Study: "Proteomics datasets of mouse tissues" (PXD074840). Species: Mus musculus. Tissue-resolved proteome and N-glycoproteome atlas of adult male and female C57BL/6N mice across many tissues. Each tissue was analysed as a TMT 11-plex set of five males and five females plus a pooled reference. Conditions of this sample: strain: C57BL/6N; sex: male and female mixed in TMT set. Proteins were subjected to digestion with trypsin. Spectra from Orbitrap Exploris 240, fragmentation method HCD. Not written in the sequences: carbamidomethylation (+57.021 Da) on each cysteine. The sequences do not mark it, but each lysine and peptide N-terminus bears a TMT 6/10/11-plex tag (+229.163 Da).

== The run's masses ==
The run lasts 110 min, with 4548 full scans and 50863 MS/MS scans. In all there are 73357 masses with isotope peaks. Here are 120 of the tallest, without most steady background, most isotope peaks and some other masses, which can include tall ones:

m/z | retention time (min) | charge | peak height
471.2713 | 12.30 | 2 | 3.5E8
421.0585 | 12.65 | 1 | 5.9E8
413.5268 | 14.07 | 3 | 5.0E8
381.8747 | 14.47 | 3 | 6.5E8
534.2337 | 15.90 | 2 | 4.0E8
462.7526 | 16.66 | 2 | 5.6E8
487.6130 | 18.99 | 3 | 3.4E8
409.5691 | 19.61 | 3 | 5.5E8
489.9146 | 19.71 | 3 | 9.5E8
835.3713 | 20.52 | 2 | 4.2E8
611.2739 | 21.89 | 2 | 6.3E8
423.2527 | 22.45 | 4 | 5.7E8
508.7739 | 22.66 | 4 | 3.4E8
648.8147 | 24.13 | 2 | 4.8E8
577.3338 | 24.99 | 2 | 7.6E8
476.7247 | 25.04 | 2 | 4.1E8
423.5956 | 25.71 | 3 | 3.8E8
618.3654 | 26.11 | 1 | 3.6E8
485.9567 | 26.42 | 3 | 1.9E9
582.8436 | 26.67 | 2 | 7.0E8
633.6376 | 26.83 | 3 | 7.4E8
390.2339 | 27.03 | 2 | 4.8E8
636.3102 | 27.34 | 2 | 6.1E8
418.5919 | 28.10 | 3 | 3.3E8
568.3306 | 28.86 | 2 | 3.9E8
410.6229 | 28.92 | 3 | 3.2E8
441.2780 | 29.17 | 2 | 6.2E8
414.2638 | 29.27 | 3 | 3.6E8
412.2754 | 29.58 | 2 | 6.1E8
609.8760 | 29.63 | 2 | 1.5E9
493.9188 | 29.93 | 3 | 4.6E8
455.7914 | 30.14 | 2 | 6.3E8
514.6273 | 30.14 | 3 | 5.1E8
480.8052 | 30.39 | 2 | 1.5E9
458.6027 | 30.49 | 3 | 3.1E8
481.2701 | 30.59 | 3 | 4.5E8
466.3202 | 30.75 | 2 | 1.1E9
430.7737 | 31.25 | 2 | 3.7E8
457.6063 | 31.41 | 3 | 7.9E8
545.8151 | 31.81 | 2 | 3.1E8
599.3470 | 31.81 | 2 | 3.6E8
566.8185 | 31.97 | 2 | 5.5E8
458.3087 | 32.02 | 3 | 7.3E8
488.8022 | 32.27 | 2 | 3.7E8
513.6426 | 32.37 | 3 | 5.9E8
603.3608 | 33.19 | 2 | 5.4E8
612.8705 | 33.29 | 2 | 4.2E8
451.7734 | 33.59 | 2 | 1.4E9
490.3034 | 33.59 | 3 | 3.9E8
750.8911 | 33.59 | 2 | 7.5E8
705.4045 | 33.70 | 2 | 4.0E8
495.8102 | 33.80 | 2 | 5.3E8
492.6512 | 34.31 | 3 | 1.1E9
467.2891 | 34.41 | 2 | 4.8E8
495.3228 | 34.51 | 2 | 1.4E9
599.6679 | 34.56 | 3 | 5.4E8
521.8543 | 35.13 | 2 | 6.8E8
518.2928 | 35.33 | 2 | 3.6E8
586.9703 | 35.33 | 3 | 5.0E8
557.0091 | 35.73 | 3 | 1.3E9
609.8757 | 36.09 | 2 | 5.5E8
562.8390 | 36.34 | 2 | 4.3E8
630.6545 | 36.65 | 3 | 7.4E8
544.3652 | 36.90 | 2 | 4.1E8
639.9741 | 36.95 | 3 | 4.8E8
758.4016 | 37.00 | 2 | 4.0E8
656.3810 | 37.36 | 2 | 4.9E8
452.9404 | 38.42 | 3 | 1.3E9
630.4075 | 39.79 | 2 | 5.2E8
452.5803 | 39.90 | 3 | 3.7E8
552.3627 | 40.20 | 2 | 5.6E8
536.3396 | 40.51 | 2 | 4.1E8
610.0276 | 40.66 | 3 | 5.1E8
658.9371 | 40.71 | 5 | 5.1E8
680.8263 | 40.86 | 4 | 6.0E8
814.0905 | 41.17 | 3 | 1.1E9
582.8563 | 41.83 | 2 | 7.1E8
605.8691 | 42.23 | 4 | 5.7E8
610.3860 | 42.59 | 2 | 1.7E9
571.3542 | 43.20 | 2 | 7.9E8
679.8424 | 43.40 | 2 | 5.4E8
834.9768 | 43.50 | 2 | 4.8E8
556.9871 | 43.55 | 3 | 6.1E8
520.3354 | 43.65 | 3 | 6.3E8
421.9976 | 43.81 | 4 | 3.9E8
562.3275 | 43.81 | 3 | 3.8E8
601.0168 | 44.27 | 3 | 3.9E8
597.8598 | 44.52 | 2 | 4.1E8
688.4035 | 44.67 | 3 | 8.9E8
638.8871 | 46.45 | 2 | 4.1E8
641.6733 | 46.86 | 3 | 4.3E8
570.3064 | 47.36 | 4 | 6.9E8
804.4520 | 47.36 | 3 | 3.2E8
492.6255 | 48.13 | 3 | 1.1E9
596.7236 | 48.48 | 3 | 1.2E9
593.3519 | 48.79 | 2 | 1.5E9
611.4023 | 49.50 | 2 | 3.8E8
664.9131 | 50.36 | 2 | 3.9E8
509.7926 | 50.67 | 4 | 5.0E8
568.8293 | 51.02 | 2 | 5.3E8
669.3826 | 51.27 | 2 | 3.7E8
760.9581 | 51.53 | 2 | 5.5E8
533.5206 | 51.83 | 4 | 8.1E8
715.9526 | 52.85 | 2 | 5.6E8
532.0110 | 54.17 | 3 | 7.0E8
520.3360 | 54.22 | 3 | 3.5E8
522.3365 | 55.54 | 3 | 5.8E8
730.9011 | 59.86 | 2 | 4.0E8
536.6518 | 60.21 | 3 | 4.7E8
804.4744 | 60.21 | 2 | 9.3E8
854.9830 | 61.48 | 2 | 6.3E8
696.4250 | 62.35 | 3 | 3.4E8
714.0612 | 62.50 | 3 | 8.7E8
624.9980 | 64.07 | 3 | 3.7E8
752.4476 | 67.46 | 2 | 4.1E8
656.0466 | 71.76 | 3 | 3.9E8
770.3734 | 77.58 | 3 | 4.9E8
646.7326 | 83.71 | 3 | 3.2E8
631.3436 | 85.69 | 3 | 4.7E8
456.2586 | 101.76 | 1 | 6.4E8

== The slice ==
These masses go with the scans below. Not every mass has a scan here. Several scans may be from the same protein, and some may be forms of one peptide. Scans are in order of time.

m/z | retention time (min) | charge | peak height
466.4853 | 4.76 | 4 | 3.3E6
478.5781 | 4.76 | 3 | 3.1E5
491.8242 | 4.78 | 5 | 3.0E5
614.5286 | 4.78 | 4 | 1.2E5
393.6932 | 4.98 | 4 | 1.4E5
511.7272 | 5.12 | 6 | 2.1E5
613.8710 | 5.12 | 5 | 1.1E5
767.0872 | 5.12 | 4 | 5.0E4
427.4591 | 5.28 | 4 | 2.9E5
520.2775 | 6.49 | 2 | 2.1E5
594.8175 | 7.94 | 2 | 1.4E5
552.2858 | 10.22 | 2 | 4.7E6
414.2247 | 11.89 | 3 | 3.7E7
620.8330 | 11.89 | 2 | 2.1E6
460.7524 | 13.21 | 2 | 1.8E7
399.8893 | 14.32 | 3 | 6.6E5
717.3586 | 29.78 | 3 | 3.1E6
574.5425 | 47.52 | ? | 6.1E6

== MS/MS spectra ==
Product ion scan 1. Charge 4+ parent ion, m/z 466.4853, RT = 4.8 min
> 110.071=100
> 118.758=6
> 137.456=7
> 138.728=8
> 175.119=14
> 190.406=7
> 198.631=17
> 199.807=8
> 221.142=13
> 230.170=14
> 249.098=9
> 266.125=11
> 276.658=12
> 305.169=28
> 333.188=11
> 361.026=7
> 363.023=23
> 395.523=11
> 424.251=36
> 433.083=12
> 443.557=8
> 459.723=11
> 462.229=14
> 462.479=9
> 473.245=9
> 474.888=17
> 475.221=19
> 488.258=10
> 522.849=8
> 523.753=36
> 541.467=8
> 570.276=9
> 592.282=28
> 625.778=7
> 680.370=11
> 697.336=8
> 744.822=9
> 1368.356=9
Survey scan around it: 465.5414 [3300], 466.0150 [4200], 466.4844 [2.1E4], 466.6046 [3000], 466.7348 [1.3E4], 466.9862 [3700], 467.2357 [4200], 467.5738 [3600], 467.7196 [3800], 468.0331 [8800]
Proposed sequence: GHQGAHQEQGRDSAR - 99%
Peak labels:
  175.119 y1
  333.188 y3
  459.723 y8++
  523.753 y9++
  592.282 y10++
  424.251 b2
  276.658 b3++
  305.169 b4++
  680.370 b5
  473.245 b7++
  462.229 precursor-NH3++++
  266.125 HQ internal
  110.071 immonium H
  230.170 tag ion
  462.479 precursor-NH3++++ isotope

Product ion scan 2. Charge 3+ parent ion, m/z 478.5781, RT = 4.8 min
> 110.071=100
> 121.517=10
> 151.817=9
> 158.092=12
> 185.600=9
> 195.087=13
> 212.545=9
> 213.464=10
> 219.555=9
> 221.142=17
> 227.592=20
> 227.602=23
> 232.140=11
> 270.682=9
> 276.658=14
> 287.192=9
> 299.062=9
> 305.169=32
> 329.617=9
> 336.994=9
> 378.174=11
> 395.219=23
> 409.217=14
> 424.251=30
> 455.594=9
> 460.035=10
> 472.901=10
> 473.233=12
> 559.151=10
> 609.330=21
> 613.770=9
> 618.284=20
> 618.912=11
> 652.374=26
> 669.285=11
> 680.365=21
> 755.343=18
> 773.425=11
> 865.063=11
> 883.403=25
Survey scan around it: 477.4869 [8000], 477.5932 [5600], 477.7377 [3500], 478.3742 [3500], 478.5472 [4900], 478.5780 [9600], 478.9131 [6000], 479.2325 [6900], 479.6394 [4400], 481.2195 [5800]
Relative to scan 1, this peptide measures about 429.20 Da lighter. The peaks in common include scan 1's b2, b3++, b4++ and b5.
Proposed sequence: GHQGAHQEQGR - 99%
Peak labels:
  232.140 y2
  287.192 b1
  424.251 b2
  276.658 b3++
  609.330 b4
  305.169 b4++
  680.365 b5
  409.217 b6++
  158.092 y1-NH3
  652.374 a5
  472.901 precursor-NH3+++
  110.071 immonium H
  473.233 precursor-NH3+++ isotope

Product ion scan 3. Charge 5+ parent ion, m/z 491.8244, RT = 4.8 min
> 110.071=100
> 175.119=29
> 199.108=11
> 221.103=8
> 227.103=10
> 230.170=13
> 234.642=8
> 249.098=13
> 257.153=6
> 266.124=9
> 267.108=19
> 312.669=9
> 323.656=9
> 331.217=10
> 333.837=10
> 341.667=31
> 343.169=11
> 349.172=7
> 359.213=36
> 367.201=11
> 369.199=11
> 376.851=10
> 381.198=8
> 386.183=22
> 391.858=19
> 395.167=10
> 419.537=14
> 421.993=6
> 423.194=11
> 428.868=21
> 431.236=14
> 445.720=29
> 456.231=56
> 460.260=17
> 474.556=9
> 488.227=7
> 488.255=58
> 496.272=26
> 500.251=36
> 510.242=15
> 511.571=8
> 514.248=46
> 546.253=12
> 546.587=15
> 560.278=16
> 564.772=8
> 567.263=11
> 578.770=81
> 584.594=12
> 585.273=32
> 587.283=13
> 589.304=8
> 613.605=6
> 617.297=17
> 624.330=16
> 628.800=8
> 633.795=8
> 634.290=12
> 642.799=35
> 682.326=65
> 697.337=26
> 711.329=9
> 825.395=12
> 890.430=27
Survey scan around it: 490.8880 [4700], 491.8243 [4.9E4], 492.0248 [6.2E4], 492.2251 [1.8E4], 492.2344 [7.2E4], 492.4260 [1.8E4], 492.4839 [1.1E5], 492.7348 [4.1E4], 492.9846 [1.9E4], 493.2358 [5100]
Proposed sequence: EEESDSQHQHGHQHEQQR - 99%
Peak labels:
  175.119 y1
  431.236 y3
  560.278 y4
  697.337 y5
  349.172 y5++
  825.395 y6
  510.242 y8++
  578.770 y9++
  386.183 y9+++
  642.799 y10++
  428.868 y10+++
  711.329 y11++
  474.556 y11+++
  546.253 y13+++
  584.594 y14+++
  613.605 y15+++
  359.213 b1
  488.255 b2
  617.297 b3
  633.795 y10-H2O++
  634.290 y10-NH3++
  331.217 a1
  460.260 a2
  589.304 a3
  488.227 precursor-H2O^5
  249.098 HE-H2O internal
  266.124 QH internal
  267.108 HE internal
  395.167 QHE internal
  110.071 immonium H
  230.170 tag ion
  546.587 y13+++ isotope

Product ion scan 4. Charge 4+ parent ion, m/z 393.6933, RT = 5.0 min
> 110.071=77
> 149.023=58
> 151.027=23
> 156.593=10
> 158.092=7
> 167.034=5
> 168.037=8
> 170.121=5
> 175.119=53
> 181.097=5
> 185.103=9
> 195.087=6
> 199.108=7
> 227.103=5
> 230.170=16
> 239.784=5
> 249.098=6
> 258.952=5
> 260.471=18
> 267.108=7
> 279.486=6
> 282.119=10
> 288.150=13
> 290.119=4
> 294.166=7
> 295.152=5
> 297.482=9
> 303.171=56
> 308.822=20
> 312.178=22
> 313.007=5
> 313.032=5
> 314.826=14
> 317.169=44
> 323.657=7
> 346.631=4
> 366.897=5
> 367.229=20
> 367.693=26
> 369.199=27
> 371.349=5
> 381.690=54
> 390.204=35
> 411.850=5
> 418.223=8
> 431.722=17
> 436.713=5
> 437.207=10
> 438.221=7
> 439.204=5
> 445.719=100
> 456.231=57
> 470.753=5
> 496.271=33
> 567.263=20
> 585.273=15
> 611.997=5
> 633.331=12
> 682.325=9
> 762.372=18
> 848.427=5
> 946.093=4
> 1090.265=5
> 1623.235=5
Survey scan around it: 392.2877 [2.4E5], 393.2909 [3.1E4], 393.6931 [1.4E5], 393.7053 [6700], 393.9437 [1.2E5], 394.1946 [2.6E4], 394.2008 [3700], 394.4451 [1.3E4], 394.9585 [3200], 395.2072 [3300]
Proposed sequence: HEHEQPESGHR - 99%
Peak labels:
  175.119 y1
  312.178 y2
  156.593 y2++
  369.199 y3
  185.103 y3++
  456.231 y4
  585.273 y5
  682.325 y6
  367.229 b1
  496.271 b2
  633.331 b3
  317.169 b3++
  762.372 b4
  381.690 b4++
  445.719 b5++
  297.482 b5+++
  158.092 y1-NH3
  294.166 y2-H2O
  295.152 y2-NH3
  438.221 y4-H2O
  439.204 y4-NH3
  567.263 y5-H2O
  436.713 b5-H2O++
  437.207 b5-NH3++
  195.087 GH internal
  199.108 PE-CO internal
  227.103 PE internal
  249.098 EH-H2O internal
  267.108 EH internal
  282.119 SGH internal
  110.071 immonium H
  230.170 tag ion

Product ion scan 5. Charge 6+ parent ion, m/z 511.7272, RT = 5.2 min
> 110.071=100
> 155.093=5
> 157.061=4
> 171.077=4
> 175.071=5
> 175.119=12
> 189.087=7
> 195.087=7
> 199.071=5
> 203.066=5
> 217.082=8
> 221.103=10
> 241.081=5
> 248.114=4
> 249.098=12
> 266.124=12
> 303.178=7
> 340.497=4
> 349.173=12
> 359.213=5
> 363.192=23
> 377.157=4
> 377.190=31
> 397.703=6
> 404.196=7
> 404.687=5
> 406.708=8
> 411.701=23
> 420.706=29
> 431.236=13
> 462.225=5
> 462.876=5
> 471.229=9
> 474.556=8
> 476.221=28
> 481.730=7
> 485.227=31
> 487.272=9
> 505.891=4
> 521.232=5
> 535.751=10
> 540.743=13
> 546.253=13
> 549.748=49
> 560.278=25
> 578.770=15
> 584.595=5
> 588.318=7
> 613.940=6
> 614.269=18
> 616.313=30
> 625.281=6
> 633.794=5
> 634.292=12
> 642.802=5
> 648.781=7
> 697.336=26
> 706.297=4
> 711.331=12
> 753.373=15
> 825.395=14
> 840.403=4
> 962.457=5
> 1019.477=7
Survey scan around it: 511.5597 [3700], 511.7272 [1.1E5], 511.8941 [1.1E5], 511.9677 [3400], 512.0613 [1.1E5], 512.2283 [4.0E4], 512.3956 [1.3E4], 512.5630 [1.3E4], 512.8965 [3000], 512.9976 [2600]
Relative to scan 3, this peptide measures about 610.23 Da heavier. The peaks in common include scan 3's y5++, y6, y9++, y10++, y11++, y11+++, y13+++ and y14+++.
Proposed sequence: EQEHSEEESDSQHQHGHQHEQQR - 99%
Peak labels:
  175.119 y1
  303.178 y2
  431.236 y3
  560.278 y4
  697.336 y5
  349.173 y5++
  825.395 y6
  962.457 y7
  481.730 y7++
  1019.477 y8
  340.497 y8+++
  578.770 y9++
  642.802 y10++
  711.331 y11++
  474.556 y11+++
  546.253 y13+++
  584.595 y14+++
  359.213 b1
  487.272 b2
  616.313 b3
  753.373 b4
  377.190 b4++
  840.403 b5
  420.706 b5++
  485.227 b6++
  549.748 b7++
  614.269 b8++
  404.196 y6-H2O++
  404.687 y6-NH3++
  633.794 y10-H2O++
  634.292 y10-NH3++
  411.701 b5-H2O++
  476.221 b6-H2O++
  540.743 b7-H2O++
  648.781 b9-H2O++
  706.297 b10-H2O++
  588.318 a3
  175.071 SD-CO internal
  189.087 SE-CO internal
  195.087 HG internal
  199.071 SE-H2O internal
  203.066 SD internal
  217.082 SE internal
  266.124 QH internal
  110.071 immonium H

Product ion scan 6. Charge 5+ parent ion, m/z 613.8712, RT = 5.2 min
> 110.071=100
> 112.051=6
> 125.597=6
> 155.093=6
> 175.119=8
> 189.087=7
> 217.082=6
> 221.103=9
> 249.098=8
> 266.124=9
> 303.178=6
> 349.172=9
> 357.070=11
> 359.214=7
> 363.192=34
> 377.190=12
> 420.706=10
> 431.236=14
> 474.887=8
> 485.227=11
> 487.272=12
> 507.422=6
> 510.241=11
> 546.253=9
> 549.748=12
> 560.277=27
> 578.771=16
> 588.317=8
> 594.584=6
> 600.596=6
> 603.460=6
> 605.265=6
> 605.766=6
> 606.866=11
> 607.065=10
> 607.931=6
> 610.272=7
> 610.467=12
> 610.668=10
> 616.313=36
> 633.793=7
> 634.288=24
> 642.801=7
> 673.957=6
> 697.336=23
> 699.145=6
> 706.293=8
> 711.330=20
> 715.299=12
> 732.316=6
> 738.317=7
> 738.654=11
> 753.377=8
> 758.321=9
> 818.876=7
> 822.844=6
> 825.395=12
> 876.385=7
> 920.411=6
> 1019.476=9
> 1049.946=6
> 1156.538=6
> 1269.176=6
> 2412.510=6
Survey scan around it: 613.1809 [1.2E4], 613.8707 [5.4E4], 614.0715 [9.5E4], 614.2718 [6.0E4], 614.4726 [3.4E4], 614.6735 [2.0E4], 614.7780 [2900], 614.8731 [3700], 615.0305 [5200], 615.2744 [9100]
Same neutral mass as scan 5, at another charge and at about the same time. The peaks in common include that scan's y5, y5++, y6, y8, y9++, y10++, y11++ and y13+++.
Proposed sequence: EQEHSEEESDSQHQHGHQHEQQR - 99%
Peak labels:
  175.119 y1
  303.178 y2
  431.236 y3
  560.277 y4
  697.336 y5
  349.172 y5++
  825.395 y6
  1019.476 y8
  510.241 y8++
  1156.538 y9
  578.771 y9++
  642.801 y10++
  711.330 y11++
  818.876 y13++
  546.253 y13+++
  876.385 y14++
  359.214 b1
  487.272 b2
  616.313 b3
  753.377 b4
  377.190 b4++
  420.706 b5++
  485.227 b6++
  549.748 b7++
  715.299 b10++
  822.844 b12++
  594.584 b13+++
  633.793 y10-H2O++
  634.288 y10-NH3++
  605.265 b8-H2O++
  706.293 b10-H2O++
  588.317 a3
  610.272 precursor-H2O^5
  610.467 precursor-NH3^5
  189.087 SE-CO internal
  217.082 SE internal
  266.124 QH internal
  110.071 immonium H
  605.766 b8-H2O++ isotope
  610.668 precursor-NH3^5 isotope

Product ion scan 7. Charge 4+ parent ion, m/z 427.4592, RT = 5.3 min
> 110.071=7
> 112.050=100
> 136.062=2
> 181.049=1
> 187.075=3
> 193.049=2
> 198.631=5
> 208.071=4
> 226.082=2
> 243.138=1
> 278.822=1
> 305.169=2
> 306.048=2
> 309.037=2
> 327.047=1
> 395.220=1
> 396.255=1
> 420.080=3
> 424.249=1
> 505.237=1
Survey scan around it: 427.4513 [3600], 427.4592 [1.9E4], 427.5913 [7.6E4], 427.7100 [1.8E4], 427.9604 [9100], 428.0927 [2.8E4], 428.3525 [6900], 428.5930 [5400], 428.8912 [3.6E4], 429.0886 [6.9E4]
Relative to scan 2, the neutral mass is about 273.10 Da heavier. Shared peaks include that scan's b2 and b4++. Moved by the same mass: that scan's y2 to 505.237 (y5 here).
Proposed sequence: GHQGAHQEQGRDSA - 60%; alternatively something else - 40%
Peak labels:
  505.237 y5
  424.249 b2
  305.169 b4++
  396.255 a2
  110.071 immonium H

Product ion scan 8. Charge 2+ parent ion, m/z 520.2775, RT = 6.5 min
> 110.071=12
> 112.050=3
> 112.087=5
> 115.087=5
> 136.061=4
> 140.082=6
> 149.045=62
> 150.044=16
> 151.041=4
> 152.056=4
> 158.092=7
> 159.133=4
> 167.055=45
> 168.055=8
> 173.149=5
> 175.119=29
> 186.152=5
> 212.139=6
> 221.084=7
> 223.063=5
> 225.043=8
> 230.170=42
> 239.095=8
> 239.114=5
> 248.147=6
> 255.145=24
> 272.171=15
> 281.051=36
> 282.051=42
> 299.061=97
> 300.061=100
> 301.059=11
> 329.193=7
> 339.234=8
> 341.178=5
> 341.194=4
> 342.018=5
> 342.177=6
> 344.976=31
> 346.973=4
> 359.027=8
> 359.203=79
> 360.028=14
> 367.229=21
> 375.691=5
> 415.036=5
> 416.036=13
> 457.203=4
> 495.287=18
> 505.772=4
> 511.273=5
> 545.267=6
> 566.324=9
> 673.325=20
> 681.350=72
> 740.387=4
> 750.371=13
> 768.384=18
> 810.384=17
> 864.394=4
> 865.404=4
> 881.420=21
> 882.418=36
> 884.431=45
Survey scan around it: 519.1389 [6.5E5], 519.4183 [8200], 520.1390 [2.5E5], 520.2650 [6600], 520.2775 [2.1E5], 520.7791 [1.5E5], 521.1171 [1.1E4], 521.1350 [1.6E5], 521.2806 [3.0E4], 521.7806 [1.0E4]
Proposed sequence: HQADSPR - 99%
Peak labels:
  175.119 y1
  272.171 y2
  359.203 y3
  545.267 y5
  673.325 y6
  367.229 b1
  495.287 b2
  566.324 b3
  681.350 b4
  341.178 b4++
  768.384 b5
  158.092 y1-NH3
  255.145 y2-NH3
  341.194 y3-H2O
  342.177 y3-NH3
  457.203 y4-NH3
  750.371 b5-H2O
  375.691 b5-H2O++
  339.234 a1
  740.387 a5
  511.273 precursor-H2O++
  110.071 immonium H
  112.087 immonium R-NH3
  230.170 tag ion

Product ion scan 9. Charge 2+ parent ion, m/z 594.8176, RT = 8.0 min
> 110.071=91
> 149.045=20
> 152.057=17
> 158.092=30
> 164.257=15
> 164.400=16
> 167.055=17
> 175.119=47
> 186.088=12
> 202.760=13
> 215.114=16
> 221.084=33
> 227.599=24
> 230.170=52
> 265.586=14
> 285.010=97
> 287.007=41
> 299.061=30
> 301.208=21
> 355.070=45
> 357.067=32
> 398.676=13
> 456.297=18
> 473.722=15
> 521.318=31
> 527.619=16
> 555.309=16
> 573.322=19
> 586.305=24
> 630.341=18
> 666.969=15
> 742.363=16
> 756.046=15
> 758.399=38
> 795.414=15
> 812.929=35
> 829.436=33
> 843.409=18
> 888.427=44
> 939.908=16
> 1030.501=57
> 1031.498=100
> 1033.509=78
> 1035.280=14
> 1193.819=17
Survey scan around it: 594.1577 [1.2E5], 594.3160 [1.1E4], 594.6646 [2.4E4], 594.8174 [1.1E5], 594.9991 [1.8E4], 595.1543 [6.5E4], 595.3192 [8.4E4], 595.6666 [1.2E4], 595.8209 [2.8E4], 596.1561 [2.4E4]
Proposed sequence: AGSQGQAQGR - 99%
Peak labels:
  175.119 y1
  888.427 y9
  301.208 b1
  573.322 b4
  630.341 b5
  758.399 b6
  829.436 b7
  158.092 y1-NH3
  215.114 y2-NH3
  555.309 b4-H2O
  586.305 precursor-NH3++
  230.170 tag ion

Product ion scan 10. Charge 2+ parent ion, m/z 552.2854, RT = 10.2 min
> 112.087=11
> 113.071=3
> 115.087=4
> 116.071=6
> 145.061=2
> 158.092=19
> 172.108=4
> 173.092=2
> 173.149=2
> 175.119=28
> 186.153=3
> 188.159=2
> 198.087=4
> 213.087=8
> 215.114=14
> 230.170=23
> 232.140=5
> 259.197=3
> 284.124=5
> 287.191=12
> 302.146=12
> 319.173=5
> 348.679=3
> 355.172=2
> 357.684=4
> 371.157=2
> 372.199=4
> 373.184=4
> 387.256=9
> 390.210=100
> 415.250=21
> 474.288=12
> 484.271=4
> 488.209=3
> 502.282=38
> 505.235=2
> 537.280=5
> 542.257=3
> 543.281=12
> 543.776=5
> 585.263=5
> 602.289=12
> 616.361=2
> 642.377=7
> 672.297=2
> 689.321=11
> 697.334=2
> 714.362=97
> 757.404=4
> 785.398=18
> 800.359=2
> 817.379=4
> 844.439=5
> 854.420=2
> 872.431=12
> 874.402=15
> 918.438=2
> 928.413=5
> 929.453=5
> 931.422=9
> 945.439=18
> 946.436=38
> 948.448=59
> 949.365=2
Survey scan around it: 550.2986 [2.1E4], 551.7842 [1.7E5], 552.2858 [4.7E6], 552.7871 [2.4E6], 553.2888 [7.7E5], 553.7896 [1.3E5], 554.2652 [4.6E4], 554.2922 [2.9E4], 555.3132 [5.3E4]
Proposed sequence: GQSPDASGR - 99%
Peak labels:
  175.119 y1
  232.140 y2
  319.173 y3
  390.210 y4
  505.235 y5
  602.289 y6
  689.321 y7
  817.379 y8
  287.191 b1
  415.250 b2
  502.282 b3
  714.362 b5
  785.398 b6
  872.431 b7
  929.453 b8
  158.092 y1-NH3
  215.114 y2-NH3
  302.146 y3-NH3
  372.199 y4-H2O
  373.184 y4-NH3
  488.209 y5-NH3
  585.263 y6-NH3
  672.297 y7-NH3
  800.359 y8-NH3
  484.271 b3-H2O
  697.334 b5-NH3
  854.420 b7-H2O
  259.197 a1
  387.256 a2
  474.288 a3
  757.404 a6
  844.439 a7
  543.281 precursor-H2O++
  543.776 precursor-NH3++
  145.061 SG internal
  213.087 PD internal
  284.124 PDA internal
  371.157 SPDA internal
  112.087 immonium R-NH3
  230.170 tag ion

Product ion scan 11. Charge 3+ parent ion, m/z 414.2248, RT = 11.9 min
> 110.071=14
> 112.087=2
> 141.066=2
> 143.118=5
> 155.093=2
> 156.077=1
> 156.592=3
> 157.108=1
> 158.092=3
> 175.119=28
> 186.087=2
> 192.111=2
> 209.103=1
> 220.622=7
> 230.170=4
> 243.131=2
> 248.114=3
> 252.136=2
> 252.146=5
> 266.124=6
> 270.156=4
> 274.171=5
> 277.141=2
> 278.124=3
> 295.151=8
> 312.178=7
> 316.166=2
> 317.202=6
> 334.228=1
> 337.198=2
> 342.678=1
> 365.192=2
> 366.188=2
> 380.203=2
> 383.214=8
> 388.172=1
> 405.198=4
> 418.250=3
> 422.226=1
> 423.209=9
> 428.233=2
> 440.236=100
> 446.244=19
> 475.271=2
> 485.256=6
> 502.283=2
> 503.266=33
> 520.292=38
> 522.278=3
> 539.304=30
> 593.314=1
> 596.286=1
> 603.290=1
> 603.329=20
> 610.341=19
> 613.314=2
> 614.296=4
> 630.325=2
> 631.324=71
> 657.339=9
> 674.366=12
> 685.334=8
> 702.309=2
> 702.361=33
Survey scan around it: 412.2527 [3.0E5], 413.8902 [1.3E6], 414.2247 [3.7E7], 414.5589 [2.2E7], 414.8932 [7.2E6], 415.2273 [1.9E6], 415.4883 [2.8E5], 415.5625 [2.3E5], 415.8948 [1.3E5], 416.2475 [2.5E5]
Proposed sequence: SEGQAVGAHR - 99%
Peak labels:
  175.119 y1
  312.178 y2
  156.592 y2++
  383.214 y3
  192.111 y3++
  440.236 y4
  220.622 y4++
  539.304 y5
  270.156 y5++
  610.341 y6
  317.202 b1
  446.244 b2
  503.266 b3
  631.324 b4
  702.361 b5
  157.108 y1-H2O
  158.092 y1-NH3
  295.151 y2-NH3
  366.188 y3-NH3
  422.226 y4-H2O
  423.209 y4-NH3
  522.278 y5-NH3
  593.314 y6-NH3
  428.233 b2-H2O
  485.256 b3-H2O
  613.314 b4-H2O
  614.296 b4-NH3
  685.334 b5-NH3
  418.250 a2
  475.271 a3
  603.329 a4
  674.366 a5
  186.087 GQ internal
  209.103 AH internal
  266.124 GAH internal
  365.192 VGAH internal
  110.071 immonium H
  112.087 immonium R-NH3
  230.170 tag ion

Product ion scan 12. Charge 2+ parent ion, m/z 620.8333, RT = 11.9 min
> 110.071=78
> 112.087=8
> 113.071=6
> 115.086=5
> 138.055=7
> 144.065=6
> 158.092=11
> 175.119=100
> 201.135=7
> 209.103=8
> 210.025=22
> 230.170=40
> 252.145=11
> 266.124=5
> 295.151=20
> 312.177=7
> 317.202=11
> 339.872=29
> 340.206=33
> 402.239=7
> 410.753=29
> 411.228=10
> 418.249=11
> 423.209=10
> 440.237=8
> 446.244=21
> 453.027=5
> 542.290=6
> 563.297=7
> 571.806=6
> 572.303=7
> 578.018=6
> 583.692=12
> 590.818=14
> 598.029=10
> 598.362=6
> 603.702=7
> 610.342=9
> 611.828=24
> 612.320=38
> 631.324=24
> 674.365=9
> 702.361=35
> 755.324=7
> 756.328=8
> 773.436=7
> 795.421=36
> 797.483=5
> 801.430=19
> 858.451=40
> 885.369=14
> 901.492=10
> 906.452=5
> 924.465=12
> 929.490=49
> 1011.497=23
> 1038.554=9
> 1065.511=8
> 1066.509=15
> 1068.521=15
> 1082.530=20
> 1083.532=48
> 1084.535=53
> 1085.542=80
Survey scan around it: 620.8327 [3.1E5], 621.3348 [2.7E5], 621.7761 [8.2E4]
The same neutral mass as scan 11, in a different charge state and at about the same time. Recurring here: that scan's b1, b2, b4, b5, y1, y2, y4 and y6.
Proposed sequence: SEGQAVGAHR - 99%
Peak labels:
  175.119 y1
  312.177 y2
  440.237 y4
  610.342 y6
  795.421 y8
  924.465 y9
  317.202 b1
  446.244 b2
  631.324 b4
  702.361 b5
  801.430 b6
  858.451 b7
  929.490 b8
  158.092 y1-NH3
  295.151 y2-NH3
  423.209 y4-NH3
  906.452 y9-H2O
  418.249 a2
  674.365 a5
  773.436 a6
  901.492 a8
  611.828 precursor-H2O++
  612.320 precursor-NH3++
  209.103 AH internal
  266.124 GAH internal
  110.071 immonium H
  112.087 immonium R-NH3
  230.170 tag ion

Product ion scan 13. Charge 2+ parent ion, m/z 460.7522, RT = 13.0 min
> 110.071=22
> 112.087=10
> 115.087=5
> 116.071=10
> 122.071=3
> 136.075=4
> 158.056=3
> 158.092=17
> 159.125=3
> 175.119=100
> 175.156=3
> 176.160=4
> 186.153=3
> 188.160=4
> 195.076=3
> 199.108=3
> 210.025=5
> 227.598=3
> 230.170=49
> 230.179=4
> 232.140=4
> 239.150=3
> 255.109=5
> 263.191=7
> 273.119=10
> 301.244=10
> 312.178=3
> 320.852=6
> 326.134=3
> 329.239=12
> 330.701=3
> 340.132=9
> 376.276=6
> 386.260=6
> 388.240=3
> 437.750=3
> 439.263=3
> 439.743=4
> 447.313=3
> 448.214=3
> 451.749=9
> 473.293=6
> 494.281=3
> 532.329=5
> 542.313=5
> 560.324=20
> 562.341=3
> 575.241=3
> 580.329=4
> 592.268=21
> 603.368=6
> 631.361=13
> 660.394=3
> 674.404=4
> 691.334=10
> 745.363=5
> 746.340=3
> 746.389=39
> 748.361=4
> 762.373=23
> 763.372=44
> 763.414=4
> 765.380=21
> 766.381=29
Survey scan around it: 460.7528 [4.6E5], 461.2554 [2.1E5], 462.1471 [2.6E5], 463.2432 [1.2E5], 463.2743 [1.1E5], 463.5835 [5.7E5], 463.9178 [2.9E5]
Proposed sequence: VGSSADR - 98%
Peak labels:
  175.119 y1
  448.214 y4
  592.268 y6
  329.239 b1
  386.260 b2
  473.293 b3
  560.324 b4
  631.361 b5
  746.389 b6
  158.092 y1-NH3
  273.119 y2-NH3
  575.241 y6-NH3
  542.313 b4-H2O
  301.244 a1
  532.329 a4
  603.368 a5
  451.749 precursor-H2O++
  112.087 immonium R-NH3
  230.170 tag ion

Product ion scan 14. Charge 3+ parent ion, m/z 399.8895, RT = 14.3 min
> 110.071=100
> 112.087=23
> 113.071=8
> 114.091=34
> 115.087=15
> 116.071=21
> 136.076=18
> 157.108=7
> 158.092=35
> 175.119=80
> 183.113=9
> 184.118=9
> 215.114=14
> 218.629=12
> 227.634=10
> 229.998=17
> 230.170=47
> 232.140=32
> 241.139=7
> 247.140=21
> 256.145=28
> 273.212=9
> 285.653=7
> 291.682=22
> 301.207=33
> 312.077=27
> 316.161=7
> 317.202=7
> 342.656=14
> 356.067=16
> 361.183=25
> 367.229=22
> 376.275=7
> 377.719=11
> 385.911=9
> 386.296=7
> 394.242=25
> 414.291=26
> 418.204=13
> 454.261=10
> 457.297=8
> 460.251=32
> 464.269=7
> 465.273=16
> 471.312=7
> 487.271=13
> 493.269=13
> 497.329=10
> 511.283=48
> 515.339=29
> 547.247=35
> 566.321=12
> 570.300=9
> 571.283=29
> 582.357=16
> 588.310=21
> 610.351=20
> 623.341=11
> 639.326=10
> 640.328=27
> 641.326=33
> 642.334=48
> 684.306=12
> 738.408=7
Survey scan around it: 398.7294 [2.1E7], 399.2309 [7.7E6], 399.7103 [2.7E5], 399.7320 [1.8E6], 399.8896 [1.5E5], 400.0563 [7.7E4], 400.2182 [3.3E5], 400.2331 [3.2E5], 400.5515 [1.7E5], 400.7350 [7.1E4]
Proposed sequence: HSGVQVEGR - 99%
Peak labels:
  175.119 y1
  232.140 y2
  361.183 y3
  460.251 y4
  588.310 y5
  367.229 b1
  184.118 b1++
  454.261 b2
  227.634 b2++
  511.283 b3
  256.145 b3++
  610.351 b4
  738.408 b5
  157.108 y1-H2O
  158.092 y1-NH3
  215.114 y2-NH3
  570.300 y5-H2O
  571.283 y5-NH3
  285.653 y5-H2O++
  218.629 b2-H2O++
  493.269 b3-H2O
  247.140 b3-H2O++
  582.357 a4
  110.071 immonium H
  112.087 immonium R-NH3
  230.170 tag ion

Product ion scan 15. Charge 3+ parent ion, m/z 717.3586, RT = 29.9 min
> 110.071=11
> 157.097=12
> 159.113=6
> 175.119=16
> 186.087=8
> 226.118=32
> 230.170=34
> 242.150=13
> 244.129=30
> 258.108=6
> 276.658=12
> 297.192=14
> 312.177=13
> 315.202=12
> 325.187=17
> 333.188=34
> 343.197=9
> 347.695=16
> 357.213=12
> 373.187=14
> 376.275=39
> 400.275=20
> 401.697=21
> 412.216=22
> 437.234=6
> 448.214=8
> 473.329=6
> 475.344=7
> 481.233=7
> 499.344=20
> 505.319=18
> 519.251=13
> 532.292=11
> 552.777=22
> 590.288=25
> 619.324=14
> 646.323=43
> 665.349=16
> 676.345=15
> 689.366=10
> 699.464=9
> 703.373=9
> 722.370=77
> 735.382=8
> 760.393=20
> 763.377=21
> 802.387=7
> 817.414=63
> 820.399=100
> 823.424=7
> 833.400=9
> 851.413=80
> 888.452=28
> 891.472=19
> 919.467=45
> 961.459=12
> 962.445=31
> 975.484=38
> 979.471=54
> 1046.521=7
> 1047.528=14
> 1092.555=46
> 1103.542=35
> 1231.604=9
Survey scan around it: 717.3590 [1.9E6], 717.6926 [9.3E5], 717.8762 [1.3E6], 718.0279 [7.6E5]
Proposed sequence: AGSSSGSGVQGASAGGLAADASR - 99%
Peak labels:
  175.119 y1
  333.188 y3
  448.214 y4
  519.251 y5
  590.288 y6
  703.373 y7
  760.393 y8
  817.414 y9
  888.452 y10
  975.484 y11
  1046.521 y12
  1103.542 y13
  1231.604 y14
  532.292 b4
  619.324 b5
  676.345 b6
  763.377 b7
  820.399 b8
  919.467 b9
  1047.528 b10
  802.387 b8-H2O
  735.382 a7
  891.472 a9
  186.087 AGG internal
  226.118 SGV-H2O internal
  242.150 GLA internal
  244.129 SGV internal
  258.108 AAD internal
  230.170 tag ion

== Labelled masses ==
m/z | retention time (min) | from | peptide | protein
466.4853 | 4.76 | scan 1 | GHQGAHQEQGRDSAR | Flg
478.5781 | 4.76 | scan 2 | GHQGAHQEQGR | Flg
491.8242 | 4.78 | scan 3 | EEESDSQHQHGHQHEQQR | Flg
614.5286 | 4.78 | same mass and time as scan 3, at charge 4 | EEESDSQHQHGHQHEQQR | Flg
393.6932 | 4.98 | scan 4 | HEHEQPESGHR | Flg
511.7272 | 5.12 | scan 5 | EQEHSEEESDSQHQHGHQHEQQR | Flg
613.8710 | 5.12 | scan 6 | EQEHSEEESDSQHQHGHQHEQQR | Flg
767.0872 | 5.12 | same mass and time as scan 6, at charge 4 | EQEHSEEESDSQHQHGHQHEQQR | Flg
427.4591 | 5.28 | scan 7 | GHQGAHQEQGRDSA (uncertain) | Flg, if the peptide is right
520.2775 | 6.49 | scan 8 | HQADSPR | Flg
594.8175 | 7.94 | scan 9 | AGSQGQAQGR | Flg
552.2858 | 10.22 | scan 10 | GQSPDASGR | Flg
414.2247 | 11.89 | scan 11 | SEGQAVGAHR | Flg
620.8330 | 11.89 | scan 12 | SEGQAVGAHR | Flg
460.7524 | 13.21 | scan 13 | VGSSADR | a variant or close relative of Flg
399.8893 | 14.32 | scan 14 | HSGVQVEGR | Flg
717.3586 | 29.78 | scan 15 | AGSSSGSGVQGASAGGLAADASR | Flg
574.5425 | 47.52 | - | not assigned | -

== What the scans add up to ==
- Scans 1, 2, 3, 4, 5, 6, 8, 9, 10, 11, 12, 13, 14 and 15: 12 peptides of Filaggrin (Flg, P11088) or of its close relatives. Scan 7 may belong here too.